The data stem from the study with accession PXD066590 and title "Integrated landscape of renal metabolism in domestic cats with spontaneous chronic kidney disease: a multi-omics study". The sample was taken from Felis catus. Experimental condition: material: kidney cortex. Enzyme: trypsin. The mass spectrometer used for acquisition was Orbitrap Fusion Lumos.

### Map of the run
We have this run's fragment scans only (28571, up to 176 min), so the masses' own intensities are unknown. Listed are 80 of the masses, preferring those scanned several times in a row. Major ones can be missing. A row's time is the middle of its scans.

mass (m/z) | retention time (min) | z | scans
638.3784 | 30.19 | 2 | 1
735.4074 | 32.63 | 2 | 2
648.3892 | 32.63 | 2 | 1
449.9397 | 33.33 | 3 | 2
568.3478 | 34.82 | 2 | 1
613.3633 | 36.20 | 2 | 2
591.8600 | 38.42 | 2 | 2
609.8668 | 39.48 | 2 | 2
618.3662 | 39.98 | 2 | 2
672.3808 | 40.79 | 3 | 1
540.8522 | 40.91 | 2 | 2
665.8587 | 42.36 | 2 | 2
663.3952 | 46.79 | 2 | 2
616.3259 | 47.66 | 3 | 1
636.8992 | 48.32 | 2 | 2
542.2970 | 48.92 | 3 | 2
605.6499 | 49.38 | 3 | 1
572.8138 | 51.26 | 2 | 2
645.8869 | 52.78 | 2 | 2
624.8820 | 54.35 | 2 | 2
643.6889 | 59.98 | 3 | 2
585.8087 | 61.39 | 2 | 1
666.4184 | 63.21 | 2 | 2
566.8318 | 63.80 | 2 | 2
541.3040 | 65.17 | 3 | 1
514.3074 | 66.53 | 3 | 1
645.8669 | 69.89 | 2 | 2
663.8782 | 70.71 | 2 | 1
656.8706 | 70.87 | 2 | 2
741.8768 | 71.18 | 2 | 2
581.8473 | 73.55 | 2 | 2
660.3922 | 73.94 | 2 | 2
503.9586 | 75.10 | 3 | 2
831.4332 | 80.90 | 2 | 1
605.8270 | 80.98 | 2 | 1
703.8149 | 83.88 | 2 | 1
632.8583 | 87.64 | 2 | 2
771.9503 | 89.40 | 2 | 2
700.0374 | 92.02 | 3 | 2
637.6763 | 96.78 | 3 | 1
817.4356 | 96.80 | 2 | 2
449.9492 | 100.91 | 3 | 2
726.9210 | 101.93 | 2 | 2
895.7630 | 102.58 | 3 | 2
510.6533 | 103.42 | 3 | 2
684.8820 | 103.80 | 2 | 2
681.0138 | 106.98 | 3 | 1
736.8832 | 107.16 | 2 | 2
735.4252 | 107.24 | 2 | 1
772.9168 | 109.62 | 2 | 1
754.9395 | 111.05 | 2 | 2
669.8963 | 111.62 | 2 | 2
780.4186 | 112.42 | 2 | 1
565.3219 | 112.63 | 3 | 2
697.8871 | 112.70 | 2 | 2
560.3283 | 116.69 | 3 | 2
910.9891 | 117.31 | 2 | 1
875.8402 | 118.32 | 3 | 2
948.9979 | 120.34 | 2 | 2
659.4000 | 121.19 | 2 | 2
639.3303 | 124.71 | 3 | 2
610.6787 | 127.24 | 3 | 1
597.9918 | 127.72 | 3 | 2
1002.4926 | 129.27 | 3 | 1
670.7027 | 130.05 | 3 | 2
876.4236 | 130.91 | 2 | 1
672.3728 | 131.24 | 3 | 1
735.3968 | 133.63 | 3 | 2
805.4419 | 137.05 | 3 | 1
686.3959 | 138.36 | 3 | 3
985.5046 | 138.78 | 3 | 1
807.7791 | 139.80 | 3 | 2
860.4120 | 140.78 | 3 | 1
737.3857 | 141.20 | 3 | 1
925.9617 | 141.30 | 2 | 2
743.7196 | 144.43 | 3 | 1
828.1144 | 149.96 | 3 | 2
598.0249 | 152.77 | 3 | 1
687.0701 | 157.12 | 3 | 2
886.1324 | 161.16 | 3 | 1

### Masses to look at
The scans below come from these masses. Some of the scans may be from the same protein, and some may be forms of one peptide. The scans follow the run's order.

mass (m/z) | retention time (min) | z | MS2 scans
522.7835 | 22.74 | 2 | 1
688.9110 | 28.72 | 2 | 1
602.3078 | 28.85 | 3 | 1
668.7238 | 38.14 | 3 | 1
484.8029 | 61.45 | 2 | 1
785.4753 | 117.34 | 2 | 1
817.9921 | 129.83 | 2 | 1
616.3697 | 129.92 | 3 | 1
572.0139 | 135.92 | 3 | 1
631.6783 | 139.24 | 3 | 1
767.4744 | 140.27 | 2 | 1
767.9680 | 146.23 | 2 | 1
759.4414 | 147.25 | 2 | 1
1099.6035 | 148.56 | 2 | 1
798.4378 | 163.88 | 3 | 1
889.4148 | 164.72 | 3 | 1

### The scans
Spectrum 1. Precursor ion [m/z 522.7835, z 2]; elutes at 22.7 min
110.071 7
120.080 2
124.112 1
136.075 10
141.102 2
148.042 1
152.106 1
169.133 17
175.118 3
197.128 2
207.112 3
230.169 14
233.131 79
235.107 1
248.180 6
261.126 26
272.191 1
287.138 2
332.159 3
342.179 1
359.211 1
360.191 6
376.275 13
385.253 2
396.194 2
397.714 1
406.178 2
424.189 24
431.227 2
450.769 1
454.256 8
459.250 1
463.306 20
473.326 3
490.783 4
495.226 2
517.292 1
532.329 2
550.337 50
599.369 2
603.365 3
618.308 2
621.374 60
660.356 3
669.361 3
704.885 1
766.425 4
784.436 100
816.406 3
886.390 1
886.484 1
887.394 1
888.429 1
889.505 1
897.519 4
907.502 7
Assignments: imm Y at 136.075 | b2-CH4SO+ at 197.128 | internal YA-CO at 207.112 | intact tag at 230.169 | a2+ at 233.131 | internal YA at 235.107 | b2+ at 261.126 | b3-CH4SO+ at 360.191 | y1+ at 376.275 | a3+ at 396.194 | b3-H2O+ at 406.178 | b3+ at 424.189 | b4-CH4SO+ at 431.227 | y2+ at 463.306 | parent-CH4SO++ at 490.783 | b4+ at 495.226 | y3-H2O+ at 532.329 | y3+ at 550.337 | y4-H2O+ at 603.365 | y4+ at 621.374 | y5-H2O+ at 766.425 | y5+ at 784.436 | y6+ at 897.519
Candidate: M[+15.9949]IYASSK[+229.1629], probability 99%
Protein: ADF-H domain-containing protein (MANF, A0ABI7ZQ15)

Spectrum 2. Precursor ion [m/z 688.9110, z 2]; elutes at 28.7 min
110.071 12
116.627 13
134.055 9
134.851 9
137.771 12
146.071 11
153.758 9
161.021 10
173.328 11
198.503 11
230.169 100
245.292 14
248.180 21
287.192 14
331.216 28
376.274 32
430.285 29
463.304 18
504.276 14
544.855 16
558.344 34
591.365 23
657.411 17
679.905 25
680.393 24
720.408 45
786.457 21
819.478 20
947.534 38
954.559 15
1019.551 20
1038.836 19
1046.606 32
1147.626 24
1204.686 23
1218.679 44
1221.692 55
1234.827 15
Assignments: intact tag at 230.169 | b1+ at 331.216 | y1+ at 376.274 | b2+ at 430.285 | y2+ at 463.304 | b3+ at 558.344 | y3+ at 591.365 | b4+ at 657.411 | parent-H2O++ at 679.905 | parent-NH3++ at 680.393 | y4+ at 720.408 | b5+ at 786.457 | y5+ at 819.478 | y6+ at 947.534 | y7+ at 1046.606
Candidate: [+229.1629]-TVQVEQSK[+229.1629], probability 99%
Protein: Septin (SEPTIN7, A0ABI7WKN7)

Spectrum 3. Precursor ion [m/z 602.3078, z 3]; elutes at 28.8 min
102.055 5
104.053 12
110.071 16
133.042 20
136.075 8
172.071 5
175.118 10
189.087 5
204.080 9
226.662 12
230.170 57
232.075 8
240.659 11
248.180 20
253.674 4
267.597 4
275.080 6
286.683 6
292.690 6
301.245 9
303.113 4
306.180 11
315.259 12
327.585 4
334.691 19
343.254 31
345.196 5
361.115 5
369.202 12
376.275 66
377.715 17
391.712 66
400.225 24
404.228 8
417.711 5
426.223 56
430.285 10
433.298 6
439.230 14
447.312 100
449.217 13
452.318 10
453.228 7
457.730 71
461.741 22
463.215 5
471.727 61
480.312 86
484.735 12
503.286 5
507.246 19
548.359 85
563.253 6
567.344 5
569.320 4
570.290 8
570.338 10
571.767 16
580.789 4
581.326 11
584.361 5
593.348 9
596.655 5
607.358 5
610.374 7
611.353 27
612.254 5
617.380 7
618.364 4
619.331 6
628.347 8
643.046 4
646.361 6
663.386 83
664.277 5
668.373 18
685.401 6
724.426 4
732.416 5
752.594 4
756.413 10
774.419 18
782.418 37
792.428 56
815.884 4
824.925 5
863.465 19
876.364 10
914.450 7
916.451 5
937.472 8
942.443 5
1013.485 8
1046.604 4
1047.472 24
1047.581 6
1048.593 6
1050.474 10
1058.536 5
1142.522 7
Assignments: imm E at 102.055 | imm M at 104.053 | imm H at 110.071 | imm C(cam) at 133.042 | internal GN at 172.071 | internal C[+57.0215]A-CO at 204.080 | intact tag at 230.170 | internal C[+57.0215]A at 232.075 | b2++ at 240.659 | internal NC[+57.0215] at 275.080 | internal MGN at 303.113 | b3++ at 306.180 | a1+ at 315.259 | b4++ at 334.691 | b1+ at 343.254 | internal C[+57.0215]AE at 361.115 | y1+ at 376.275 | b5++ at 391.712 | y2-NH3+ at 430.285 | y2+ at 447.312 | a2+ at 452.318 | b6-NH3++ at 463.215 | b6++ at 471.727 | b2+ at 480.312 | b7++ at 507.246 | y3+ at 548.359 | b8-NH3++ at 563.253 | b8++ at 571.767 | b3-H2O+ at 593.348 | b3+ at 611.353 | y4-NH3+ at 646.361 | y4+ at 663.386 | b4+ at 668.373 | y5-H2O+ at 774.419 | b5+ at 782.418 | y5+ at 792.428 | y6+ at 863.465 | a6+ at 914.450 | b6+ at 942.443 | b7+ at 1013.485 | b8+ at 1142.522
Candidate: [+229.1629]-IHMGNC[+57.0215]AEN[+0.9840]TAK[+229.1629], probability 99%
Protein: Acetyl-CoA acetyltransferase, mitochondrial (ACAT1, A0ABI7XE45)

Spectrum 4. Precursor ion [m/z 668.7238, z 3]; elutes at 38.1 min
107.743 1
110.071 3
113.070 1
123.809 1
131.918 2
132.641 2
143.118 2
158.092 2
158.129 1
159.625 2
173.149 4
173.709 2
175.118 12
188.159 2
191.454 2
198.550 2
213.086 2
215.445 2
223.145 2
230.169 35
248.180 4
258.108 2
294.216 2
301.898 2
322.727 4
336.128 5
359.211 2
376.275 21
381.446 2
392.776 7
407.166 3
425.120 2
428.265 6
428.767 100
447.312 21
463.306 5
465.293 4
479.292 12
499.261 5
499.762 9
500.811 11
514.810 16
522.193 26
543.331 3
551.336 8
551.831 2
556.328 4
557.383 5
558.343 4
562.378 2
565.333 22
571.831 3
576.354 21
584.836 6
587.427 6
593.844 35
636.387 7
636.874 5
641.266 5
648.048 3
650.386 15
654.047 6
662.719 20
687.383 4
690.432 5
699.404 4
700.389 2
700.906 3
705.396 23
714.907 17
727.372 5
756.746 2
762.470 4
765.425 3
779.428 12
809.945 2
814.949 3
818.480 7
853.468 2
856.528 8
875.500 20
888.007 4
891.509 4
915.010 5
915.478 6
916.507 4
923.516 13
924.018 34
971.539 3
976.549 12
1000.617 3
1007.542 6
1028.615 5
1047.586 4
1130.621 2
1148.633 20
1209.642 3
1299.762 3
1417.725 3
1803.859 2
Assignments: internal PD at 213.086 | intact tag at 230.169 | b1++ at 294.216 | b2++ at 322.727 | y1+ at 376.275 | b4++ at 428.767 | y2+ at 447.312 | b5++ at 479.292 | b6++ at 514.810 | b7-H2O++ at 556.328 | y3-H2O+ at 558.343 | b7++ at 565.333 | y3+ at 576.354 | b8-H2O++ at 584.836 | b1+ at 587.427 | b8++ at 593.844 | b9++ at 650.386 | parent-H2O+++ at 662.719 | y4-H2O+ at 687.383 | y4+ at 705.396 | b10++ at 714.907 | b11++ at 779.428 | b12++ at 814.949 | y5+ at 818.480 | b4+ at 856.528 | y6+ at 875.500 | y7+ at 976.549 | a6+ at 1000.617 | b6+ at 1028.615 | y8+ at 1047.586 | y9-H2O+ at 1130.621 | y9+ at 1148.633 | b9+ at 1299.762 | y12+ at 1417.725
Candidate: [+229.1629]-K[+229.1629]GPDTATGLEEAK[+229.1629], probability 99%
Protein: AP-2 complex subunit alpha (AP2A2, A0ABI7W592)

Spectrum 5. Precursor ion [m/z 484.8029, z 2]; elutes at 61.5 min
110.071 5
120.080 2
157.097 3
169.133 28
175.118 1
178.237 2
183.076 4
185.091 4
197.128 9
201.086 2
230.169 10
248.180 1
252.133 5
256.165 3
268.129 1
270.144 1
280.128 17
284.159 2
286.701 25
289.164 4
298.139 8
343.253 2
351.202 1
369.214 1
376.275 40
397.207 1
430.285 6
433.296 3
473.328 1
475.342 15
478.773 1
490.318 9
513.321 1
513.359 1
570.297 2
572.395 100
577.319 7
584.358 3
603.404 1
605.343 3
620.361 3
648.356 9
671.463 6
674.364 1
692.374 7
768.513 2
Assignments: internal SP-CO at 157.097 | internal PV-CO at 169.133 | b2-H2O+ at 183.076 | internal SP at 185.091 | internal PV at 197.128 | b2+ at 201.086 | intact tag at 230.169 | a3+ at 270.144 | b3-H2O+ at 280.128 | internal SPV at 284.159 | b3+ at 298.139 | a4+ at 369.214 | y1+ at 376.275 | b4+ at 397.207 | y2+ at 475.342 | y3+ at 572.395 | y4+ at 671.463 | y5+ at 768.513
Candidate: [+42.0106]-ASPVPVK[+229.1629], probability 99%
Protein: ATP synthase F(0) complex subunit f, mitochondrial (ATP5MF, A0ABI7WET9)

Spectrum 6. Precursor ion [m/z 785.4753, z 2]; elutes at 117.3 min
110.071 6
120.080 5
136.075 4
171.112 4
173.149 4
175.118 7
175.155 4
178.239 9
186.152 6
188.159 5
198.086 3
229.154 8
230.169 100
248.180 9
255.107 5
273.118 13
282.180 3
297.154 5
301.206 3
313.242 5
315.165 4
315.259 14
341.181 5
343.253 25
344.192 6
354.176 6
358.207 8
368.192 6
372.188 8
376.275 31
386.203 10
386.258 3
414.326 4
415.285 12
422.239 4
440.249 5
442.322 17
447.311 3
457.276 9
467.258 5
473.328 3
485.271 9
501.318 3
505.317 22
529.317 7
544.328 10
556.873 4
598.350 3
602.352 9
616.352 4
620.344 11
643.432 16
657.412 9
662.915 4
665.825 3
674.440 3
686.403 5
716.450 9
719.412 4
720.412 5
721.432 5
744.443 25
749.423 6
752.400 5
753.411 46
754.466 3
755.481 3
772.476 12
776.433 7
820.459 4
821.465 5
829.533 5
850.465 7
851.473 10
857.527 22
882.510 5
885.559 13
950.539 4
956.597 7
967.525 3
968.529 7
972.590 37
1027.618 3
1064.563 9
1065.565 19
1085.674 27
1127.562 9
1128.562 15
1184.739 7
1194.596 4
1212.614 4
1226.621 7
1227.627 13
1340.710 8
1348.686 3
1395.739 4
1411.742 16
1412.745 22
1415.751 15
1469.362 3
Assignments: b2+ at 171.112 | y2+ at 229.154 | intact tag at 230.169 | b4-H2O+ at 297.154 | b4+ at 315.165 | a5+ at 358.207 | b5-H2O+ at 368.192 | b5+ at 386.203 | a6+ at 457.276 | b6-H2O+ at 467.258 | b6+ at 485.271 | b7+ at 598.350 | y4+ at 643.432 | y13-NH3++ at 720.412 | y5-H2O+ at 754.466 | y5+ at 772.476 | y6+ at 885.559 | y7+ at 972.590 | y8+ at 1085.674 | y9+ at 1184.739
Candidate: LGGSAVISLEGK[+229.1629]PL, probability 99%
Protein: ADF-H domain-containing protein (MANF, A0ABI7ZQ15)

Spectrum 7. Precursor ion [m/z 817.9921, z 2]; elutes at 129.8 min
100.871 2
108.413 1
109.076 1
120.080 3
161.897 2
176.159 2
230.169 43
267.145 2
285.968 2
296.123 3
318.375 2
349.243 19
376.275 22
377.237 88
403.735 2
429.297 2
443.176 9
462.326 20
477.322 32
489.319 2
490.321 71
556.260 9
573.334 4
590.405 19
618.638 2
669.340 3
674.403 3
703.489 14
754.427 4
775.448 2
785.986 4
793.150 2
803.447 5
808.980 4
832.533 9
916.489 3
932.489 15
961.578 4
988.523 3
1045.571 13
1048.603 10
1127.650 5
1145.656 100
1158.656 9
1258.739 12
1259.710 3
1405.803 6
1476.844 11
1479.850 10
Assignments: imm F at 120.080 | intact tag at 230.169 | a1+ at 349.243 | y1+ at 376.275 | b1+ at 377.237 | internal PSEE at 443.176 | a2+ at 462.326 | y2+ at 477.322 | b2+ at 490.321 | internal PSEEL at 556.260 | y8++ at 573.334 | y3+ at 590.405 | internal PSEELI at 669.340 | b4+ at 674.403 | y4+ at 703.489 | a5+ at 775.448 | b5+ at 803.447 | parent-H2O++ at 808.980 | y5+ at 832.533 | b6+ at 932.489 | y6+ at 961.578 | b7+ at 1045.571 | y7+ at 1048.603 | y8-H2O+ at 1127.650 | y8+ at 1145.656 | b8+ at 1158.656 | y9+ at 1258.739 | b9+ at 1259.710
Candidate: [+229.1629]-FIPSEELITK[+229.1629], probability 99%
Protein: phytanoyl-CoA dioxygenase (PHYH, A0ABI7XLN2)

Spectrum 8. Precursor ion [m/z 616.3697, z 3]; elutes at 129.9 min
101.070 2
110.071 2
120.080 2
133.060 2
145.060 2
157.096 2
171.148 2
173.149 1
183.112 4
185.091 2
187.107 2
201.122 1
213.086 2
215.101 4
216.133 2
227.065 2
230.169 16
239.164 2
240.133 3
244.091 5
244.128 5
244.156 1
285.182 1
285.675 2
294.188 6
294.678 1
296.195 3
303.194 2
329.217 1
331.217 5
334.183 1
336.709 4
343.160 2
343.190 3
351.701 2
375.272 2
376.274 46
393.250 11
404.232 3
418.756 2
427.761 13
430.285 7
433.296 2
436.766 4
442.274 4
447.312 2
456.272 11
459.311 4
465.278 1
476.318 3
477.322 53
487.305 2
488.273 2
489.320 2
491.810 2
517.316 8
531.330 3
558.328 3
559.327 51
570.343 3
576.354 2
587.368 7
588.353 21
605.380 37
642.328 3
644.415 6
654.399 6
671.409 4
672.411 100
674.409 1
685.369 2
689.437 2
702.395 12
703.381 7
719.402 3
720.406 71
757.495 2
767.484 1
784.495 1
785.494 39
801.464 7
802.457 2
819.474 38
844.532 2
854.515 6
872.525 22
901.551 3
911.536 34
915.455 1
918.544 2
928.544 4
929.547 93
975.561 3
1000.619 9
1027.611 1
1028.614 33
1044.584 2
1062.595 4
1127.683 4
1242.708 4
Assignments: imm Q at 101.070 | internal SG at 145.060 | internal GV at 157.096 | internal LS-H2O at 183.112 | internal VD-CO at 187.107 | internal LS at 201.122 | internal VD at 215.101 | intact tag at 230.169 | y2++ at 239.164 | internal DQ at 244.091 | internal SGV at 244.128 | y3-H2O++ at 294.188 | y3-NH3++ at 294.678 | y3++ at 303.194 | b1+ at 331.217 | internal VDQ at 343.160 | y4-H2O++ at 351.701 | y1+ at 376.274 | b2+ at 430.285 | y2-H2O+ at 459.311 | y2+ at 477.322 | a3+ at 531.330 | b3+ at 559.327 | y3-H2O+ at 587.368 | y3+ at 605.380 | a4+ at 644.415 | b4-H2O+ at 654.399 | b4+ at 672.411 | y4-H2O+ at 702.395 | y4-NH3+ at 703.381 | y4+ at 720.406 | a5+ at 757.495 | b5-H2O+ at 767.484 | b5+ at 785.494 | y5-H2O+ at 801.464 | y5+ at 819.474 | a6+ at 844.532 | b6-H2O+ at 854.515 | b6+ at 872.525 | a7+ at 901.551 | b7-H2O+ at 911.536 | y6+ at 918.544 | b7+ at 929.547 | y7+ at 975.561 | a8+ at 1000.619 | b8+ at 1028.614 | y8-H2O+ at 1044.584 | y8+ at 1062.595 | b9+ at 1127.683 | b10+ at 1242.708
Candidate: [+229.1629]-TVELLSGVVDQTK[+229.1629], probability 99%
Protein: EF-hand domain-containing protein (SLC25A13, A0ABI7WB65)

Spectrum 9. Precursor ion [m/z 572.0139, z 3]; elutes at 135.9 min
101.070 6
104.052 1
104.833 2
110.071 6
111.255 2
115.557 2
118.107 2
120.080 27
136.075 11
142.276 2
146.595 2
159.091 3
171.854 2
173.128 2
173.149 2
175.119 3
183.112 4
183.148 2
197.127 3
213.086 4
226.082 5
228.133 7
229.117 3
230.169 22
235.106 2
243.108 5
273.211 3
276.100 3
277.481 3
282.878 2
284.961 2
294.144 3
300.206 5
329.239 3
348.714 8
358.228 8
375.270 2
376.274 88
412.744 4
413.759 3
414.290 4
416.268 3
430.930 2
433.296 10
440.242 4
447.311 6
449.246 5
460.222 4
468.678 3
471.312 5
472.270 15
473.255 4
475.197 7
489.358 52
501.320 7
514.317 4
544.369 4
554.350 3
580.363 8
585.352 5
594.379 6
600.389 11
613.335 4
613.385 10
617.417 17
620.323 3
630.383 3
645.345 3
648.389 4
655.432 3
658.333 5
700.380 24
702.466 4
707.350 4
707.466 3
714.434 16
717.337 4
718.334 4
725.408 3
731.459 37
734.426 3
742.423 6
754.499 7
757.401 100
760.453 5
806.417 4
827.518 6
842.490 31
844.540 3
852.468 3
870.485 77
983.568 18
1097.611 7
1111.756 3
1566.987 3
Assignments: imm Q at 101.070 | internal NL at 228.133 | internal LD at 229.117 | intact tag at 230.169 | internal NQ at 243.108 | b1+ at 358.228 | y1+ at 376.274 | b2+ at 472.270 | y2+ at 489.358 | b3+ at 585.352 | y3-NH3+ at 600.389 | y3+ at 617.417 | b4+ at 700.380 | y4-NH3+ at 714.434 | y4+ at 731.459 | b5+ at 757.401 | y5-NH3+ at 827.518 | a6+ at 842.490 | y5+ at 844.540 | b6-H2O+ at 852.468 | b6+ at 870.485 | b7+ at 983.568 | b8+ at 1097.611
Candidate: [+229.1629]-QNLDGLLNQLK[+229.1629], probability 99%
Protein: AAA+ ATPase domain-containing protein (DYNC1H1, A0ABI7XU61)

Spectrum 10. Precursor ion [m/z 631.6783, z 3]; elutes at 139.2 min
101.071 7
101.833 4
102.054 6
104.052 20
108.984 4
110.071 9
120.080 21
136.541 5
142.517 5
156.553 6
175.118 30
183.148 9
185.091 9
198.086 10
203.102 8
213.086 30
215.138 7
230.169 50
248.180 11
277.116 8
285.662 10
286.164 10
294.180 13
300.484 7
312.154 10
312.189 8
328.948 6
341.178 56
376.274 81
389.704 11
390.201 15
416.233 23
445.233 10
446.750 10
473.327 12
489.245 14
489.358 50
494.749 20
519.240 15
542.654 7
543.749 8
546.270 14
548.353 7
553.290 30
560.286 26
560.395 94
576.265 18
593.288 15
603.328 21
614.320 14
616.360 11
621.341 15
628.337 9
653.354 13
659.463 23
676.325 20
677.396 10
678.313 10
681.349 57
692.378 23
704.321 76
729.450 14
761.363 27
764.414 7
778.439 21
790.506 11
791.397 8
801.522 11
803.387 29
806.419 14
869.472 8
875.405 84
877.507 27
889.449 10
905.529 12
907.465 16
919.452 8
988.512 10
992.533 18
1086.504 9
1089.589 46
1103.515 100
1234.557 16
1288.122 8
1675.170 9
Assignments: imm E at 102.054 | imm M at 104.052 | intact tag at 230.169 | y1+ at 376.274 | y2+ at 489.358 | y3+ at 560.395 | y4+ at 659.463 | b4+ at 761.363 | y5+ at 790.506 | b5+ at 875.405 | y6+ at 905.529 | b7+ at 1103.515 | b8+ at 1234.557
Candidate: [+229.1629]-WTDENIDMVALK[+229.1629], probability 99%
Protein: AAA+ ATPase domain-containing protein (DYNC1H1, A0ABI7XU61)

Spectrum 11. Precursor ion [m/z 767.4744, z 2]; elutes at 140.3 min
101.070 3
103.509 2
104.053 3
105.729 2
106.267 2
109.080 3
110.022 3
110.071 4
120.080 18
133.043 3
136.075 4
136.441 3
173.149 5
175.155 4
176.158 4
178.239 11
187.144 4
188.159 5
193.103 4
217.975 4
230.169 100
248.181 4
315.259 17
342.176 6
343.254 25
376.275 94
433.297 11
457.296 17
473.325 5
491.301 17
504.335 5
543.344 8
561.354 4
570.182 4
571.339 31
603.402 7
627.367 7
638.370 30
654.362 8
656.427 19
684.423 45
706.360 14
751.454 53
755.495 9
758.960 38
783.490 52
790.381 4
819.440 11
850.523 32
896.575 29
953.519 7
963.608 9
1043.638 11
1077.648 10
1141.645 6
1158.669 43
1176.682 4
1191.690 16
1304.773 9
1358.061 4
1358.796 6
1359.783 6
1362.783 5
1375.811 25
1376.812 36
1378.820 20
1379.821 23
Assignments: imm F at 120.080 | intact tag at 230.169 | a1+ at 315.259 | internal NNL at 342.176 | b1+ at 343.254 | y1+ at 376.275 | b2+ at 457.296 | y2+ at 491.301 | a3+ at 543.344 | b3+ at 571.339 | y3+ at 638.370 | a4+ at 656.427 | b4+ at 684.423 | y4+ at 751.454 | a5+ at 755.495 | parent-NH3++ at 758.960 | b5+ at 783.490 | y5+ at 850.523 | b6+ at 896.575 | y6+ at 963.608 | b7+ at 1043.638 | y7+ at 1077.648 | b8-NH3+ at 1141.645 | b8+ at 1158.669 | y8+ at 1191.690
Candidate: [+229.1629]-LNNLVLFDK[+229.1629], probability 99%
Protein: 40S ribosomal protein S25 (HMGN2, A0ABI7Y4A6)

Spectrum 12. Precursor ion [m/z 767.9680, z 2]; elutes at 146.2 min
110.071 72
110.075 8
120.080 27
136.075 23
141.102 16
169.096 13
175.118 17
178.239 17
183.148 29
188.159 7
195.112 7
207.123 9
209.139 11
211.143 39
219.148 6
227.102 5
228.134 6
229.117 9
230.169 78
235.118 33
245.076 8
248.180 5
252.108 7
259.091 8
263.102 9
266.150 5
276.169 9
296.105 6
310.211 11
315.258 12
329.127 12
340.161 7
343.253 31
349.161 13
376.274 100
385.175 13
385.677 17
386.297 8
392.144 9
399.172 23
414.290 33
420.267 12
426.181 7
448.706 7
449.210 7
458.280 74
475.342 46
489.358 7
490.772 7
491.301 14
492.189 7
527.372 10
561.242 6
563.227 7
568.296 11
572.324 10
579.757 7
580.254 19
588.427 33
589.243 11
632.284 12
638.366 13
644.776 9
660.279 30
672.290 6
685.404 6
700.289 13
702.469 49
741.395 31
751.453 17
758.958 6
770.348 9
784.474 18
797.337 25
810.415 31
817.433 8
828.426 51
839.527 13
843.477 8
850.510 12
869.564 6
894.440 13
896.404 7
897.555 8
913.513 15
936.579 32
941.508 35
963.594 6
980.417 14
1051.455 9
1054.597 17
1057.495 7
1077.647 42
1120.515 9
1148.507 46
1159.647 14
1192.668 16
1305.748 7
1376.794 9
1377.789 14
Compared with scan 11, the neutral mass is about 0.99 Da heavier. The peaks in common include that scan's b1+, y1+, y2+, y3+, y4+, y5+, y6+ and y7+. Moved by the same mass: that scan's b2+ to 458.280, b3+ to 572.324, b4+ to 685.404, b5+ to 784.474, b6+ to 897.555.
Assignments: imm F at 120.080 | intact tag at 230.169 | a1+ at 315.258 | b1+ at 343.253 | y1+ at 376.274 | b2+ at 458.280 | y2+ at 491.301 | b3+ at 572.324 | y3+ at 638.366 | b4+ at 685.404 | y4+ at 751.453 | parent-H2O++ at 758.958 | b5+ at 784.474 | y5+ at 850.510 | a6+ at 869.564 | b6+ at 897.555 | y6+ at 963.594 | y7+ at 1077.647 | b8+ at 1159.647 | y8+ at 1192.668
Candidate: [+229.1629]-LN[+0.9840]NLVLFDK[+229.1629], probability 99%
Protein: 40S ribosomal protein S25 (HMGN2, A0ABI7Y4A6)

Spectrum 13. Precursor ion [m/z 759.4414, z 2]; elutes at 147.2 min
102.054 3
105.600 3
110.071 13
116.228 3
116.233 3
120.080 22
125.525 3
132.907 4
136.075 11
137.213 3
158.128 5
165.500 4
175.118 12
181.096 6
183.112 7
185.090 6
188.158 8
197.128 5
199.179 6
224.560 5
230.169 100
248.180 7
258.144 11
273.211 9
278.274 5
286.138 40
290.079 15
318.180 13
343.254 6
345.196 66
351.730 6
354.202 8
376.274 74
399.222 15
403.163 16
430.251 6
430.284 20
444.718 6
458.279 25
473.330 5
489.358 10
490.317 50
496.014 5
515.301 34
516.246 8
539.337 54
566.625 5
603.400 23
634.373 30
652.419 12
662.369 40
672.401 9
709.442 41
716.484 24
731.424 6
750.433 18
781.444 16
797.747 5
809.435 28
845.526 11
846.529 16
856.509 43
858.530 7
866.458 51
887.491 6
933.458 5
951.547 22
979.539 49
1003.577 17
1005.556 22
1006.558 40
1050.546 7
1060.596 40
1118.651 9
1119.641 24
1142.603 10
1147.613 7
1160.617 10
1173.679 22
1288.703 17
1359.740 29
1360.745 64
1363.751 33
Assignments: imm F at 120.080 | imm Y at 136.075 | intact tag at 230.169 | internal LGF at 318.180 | b1+ at 345.196 | y1+ at 376.274 | a2+ at 430.284 | b2+ at 458.279 | b3+ at 515.301 | y2+ at 539.337 | a4+ at 634.373 | y3+ at 652.419 | b4+ at 662.369 | y4+ at 709.442 | parent-H2O++ at 750.433 | a5+ at 781.444 | b5+ at 809.435 | y5+ at 856.509 | b6+ at 866.458 | a7+ at 951.547 | b7+ at 979.539 | y6+ at 1003.577 | y7+ at 1060.596 | b8+ at 1142.603 | y8+ at 1173.679
Candidate: [+229.1629]-DLGFFGIYK[+229.1629], probability 99%
Protein: EF-hand domain-containing protein (SLC25A13, A0ABI7WB65)

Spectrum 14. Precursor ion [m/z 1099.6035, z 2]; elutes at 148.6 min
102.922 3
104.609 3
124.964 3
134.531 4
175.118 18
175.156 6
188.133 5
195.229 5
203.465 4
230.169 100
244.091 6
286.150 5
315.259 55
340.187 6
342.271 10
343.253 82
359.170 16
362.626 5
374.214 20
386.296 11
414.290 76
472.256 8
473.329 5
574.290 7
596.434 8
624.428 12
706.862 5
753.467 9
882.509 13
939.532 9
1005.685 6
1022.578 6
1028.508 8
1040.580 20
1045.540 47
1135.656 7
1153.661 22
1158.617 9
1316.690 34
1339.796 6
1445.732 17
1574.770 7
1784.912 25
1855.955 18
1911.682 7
Assignments: y1+ at 175.118 | intact tag at 230.169 | y2-NH3+ at 286.150 | a1+ at 315.259 | internal PLE at 340.187 | b1+ at 343.253 | internal PFN at 359.170 | y3+ at 374.214 | a2+ at 386.296 | b2+ at 414.290 | internal LPFN at 472.256 | y5+ at 574.290 | a4+ at 596.434 | b4+ at 624.428 | b5+ at 753.467 | b6+ at 882.509 | b7+ at 939.532 | b8-H2O+ at 1022.578 | y9-NH3+ at 1028.508 | b8+ at 1040.580 | y9+ at 1045.540 | b9-H2O+ at 1135.656 | b9+ at 1153.661 | y10+ at 1158.617 | y12+ at 1316.690 | y13+ at 1445.732 | y14+ at 1574.770 | y16+ at 1784.912 | y17+ at 1855.955
Candidate: [+229.1629]-IAPLEEGTLPFNLAEAQR, probability 99%
Protein: EF-hand domain-containing protein (SLC25A13, A0ABI7WB65)

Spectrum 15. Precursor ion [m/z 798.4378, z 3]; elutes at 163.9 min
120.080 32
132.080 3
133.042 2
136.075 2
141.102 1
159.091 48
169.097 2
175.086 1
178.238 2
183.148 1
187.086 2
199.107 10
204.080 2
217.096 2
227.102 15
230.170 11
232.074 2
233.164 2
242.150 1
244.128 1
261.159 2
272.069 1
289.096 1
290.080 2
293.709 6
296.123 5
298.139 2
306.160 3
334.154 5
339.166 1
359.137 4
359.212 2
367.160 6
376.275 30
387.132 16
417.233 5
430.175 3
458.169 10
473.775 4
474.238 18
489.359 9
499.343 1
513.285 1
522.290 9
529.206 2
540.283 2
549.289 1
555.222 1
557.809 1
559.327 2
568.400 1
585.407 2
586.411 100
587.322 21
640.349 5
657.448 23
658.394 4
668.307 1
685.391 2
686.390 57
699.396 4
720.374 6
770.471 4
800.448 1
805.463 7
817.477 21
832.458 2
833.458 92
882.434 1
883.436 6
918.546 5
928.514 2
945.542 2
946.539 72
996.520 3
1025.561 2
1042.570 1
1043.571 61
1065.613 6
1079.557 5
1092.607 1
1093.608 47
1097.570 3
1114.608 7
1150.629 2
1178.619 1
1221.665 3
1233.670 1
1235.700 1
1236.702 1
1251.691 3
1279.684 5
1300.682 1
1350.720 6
Assignments: imm F at 120.080 | imm C(cam) at 133.042 | internal AP-CO at 141.102 | imm W at 159.091 | internal AP at 169.097 | internal PE-CO at 199.107 | internal C[+57.0215]A-CO at 204.080 | internal PE at 227.102 | intact tag at 230.170 | internal C[+57.0215]A at 232.074 | internal FI-CO at 233.164 | internal FI at 261.159 | internal EC[+57.0215]-H2O at 272.069 | internal EC[+57.0215] at 290.080 | y3++ at 293.709 | internal APE at 298.139 | internal FW-CO at 306.160 | internal FW at 334.154 | b1+ at 359.212 | y1+ at 376.275 | internal PEC[+57.0215] at 387.132 | internal APEC[+57.0215] at 458.169 | b2+ at 474.238 | y2+ at 489.359 | y7-H2O++ at 513.285 | y7++ at 522.290 | internal PEC[+57.0215]AP at 555.222 | y8++ at 557.809 | a3+ at 559.327 | y3-H2O+ at 568.400 | y3+ at 586.411 | b3+ at 587.322 | y4+ at 657.448 | a4+ at 658.394 | internal PEC[+57.0215]APL at 668.307 | b4+ at 686.390 | y5-NH3+ at 800.448 | a5+ at 805.463 | y5+ at 817.477 | b5+ at 833.458 | a6+ at 918.546 | y6-H2O+ at 928.514 | b6+ at 946.539 | y7-H2O+ at 1025.561 | y7+ at 1043.571 | a7+ at 1065.613 | b7+ at 1093.608 | y8+ at 1114.608 | a8+ at 1251.691 | b8+ at 1279.684 | y9+ at 1300.682 | b9+ at 1350.720
Candidate: [+229.1629]-EDLVFIFWAPEC[+57.0215]APLK[+229.1629], probability 99%
Protein: ADF-H domain-containing protein (MANF, A0ABI7ZQ15)

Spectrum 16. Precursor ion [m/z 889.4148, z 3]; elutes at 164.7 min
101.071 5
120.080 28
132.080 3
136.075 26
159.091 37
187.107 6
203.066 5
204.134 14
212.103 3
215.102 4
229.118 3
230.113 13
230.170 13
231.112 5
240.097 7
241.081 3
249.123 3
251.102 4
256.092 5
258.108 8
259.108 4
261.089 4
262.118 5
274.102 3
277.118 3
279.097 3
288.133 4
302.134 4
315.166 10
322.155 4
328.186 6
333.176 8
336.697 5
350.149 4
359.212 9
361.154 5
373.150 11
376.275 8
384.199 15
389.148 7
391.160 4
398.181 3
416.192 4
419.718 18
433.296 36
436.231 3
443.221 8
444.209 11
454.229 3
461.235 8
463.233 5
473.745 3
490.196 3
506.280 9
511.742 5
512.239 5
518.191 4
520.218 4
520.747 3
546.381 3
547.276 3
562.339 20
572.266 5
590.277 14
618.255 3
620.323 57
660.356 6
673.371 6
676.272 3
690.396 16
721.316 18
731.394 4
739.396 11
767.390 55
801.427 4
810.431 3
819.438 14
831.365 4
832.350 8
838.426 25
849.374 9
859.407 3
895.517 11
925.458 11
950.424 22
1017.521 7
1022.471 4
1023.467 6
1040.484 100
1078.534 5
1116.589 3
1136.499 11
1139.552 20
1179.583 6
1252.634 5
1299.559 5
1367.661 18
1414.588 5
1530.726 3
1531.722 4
Assignments: none
Candidate: unidentified

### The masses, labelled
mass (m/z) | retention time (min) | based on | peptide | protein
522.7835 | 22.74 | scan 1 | M[+15.9949]IYASSK[+229.1629] | MANF
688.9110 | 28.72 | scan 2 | [+229.1629]-TVQVEQSK[+229.1629] | SEPTIN7
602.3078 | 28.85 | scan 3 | [+229.1629]-IHMGNC[+57.0215]AEN[+0.9840]TAK[+229.1629] | ACAT1
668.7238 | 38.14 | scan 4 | [+229.1629]-K[+229.1629]GPDTATGLEEAK[+229.1629] | AP2A2
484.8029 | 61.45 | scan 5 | [+42.0106]-ASPVPVK[+229.1629] | ATP5MF
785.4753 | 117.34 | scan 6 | LGGSAVISLEGK[+229.1629]PL | MANF
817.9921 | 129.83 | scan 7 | [+229.1629]-FIPSEELITK[+229.1629] | PHYH
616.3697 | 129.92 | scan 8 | [+229.1629]-TVELLSGVVDQTK[+229.1629] | SLC25A13
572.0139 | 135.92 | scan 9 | [+229.1629]-QNLDGLLNQLK[+229.1629] | DYNC1H1
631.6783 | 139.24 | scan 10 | [+229.1629]-WTDENIDMVALK[+229.1629] | DYNC1H1
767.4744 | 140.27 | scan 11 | [+229.1629]-LNNLVLFDK[+229.1629] | HMGN2
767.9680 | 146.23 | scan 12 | [+229.1629]-LN[+0.9840]NLVLFDK[+229.1629] | HMGN2
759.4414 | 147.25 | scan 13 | [+229.1629]-DLGFFGIYK[+229.1629] | SLC25A13
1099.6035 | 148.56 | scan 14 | [+229.1629]-IAPLEEGTLPFNLAEAQR | SLC25A13
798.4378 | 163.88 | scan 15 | [+229.1629]-EDLVFIFWAPEC[+57.0215]APLK[+229.1629] | MANF
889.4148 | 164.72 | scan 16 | unassigned | -

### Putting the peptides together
- Scans 1, 6 and 15: 3 peptides of ADF-H domain-containing protein (MANF, A0ABI7ZQ15). These scans cover residues 141-156, 159-165 and 197-210 of its 210 residues.
- Scans 8, 13 and 14: 3 peptides of EF-hand domain-containing protein (SLC25A13, A0ABI7WB65). These scans cover residues 73-85, 309-326 and 492-500 of its 691 residues.
- Scans 9 and 10: 2 peptides of AAA+ ATPase domain-containing protein (DYNC1H1, A0ABI7XU61). These scans cover residues 1361-1371 and 2845-2856 of its 4447 residues.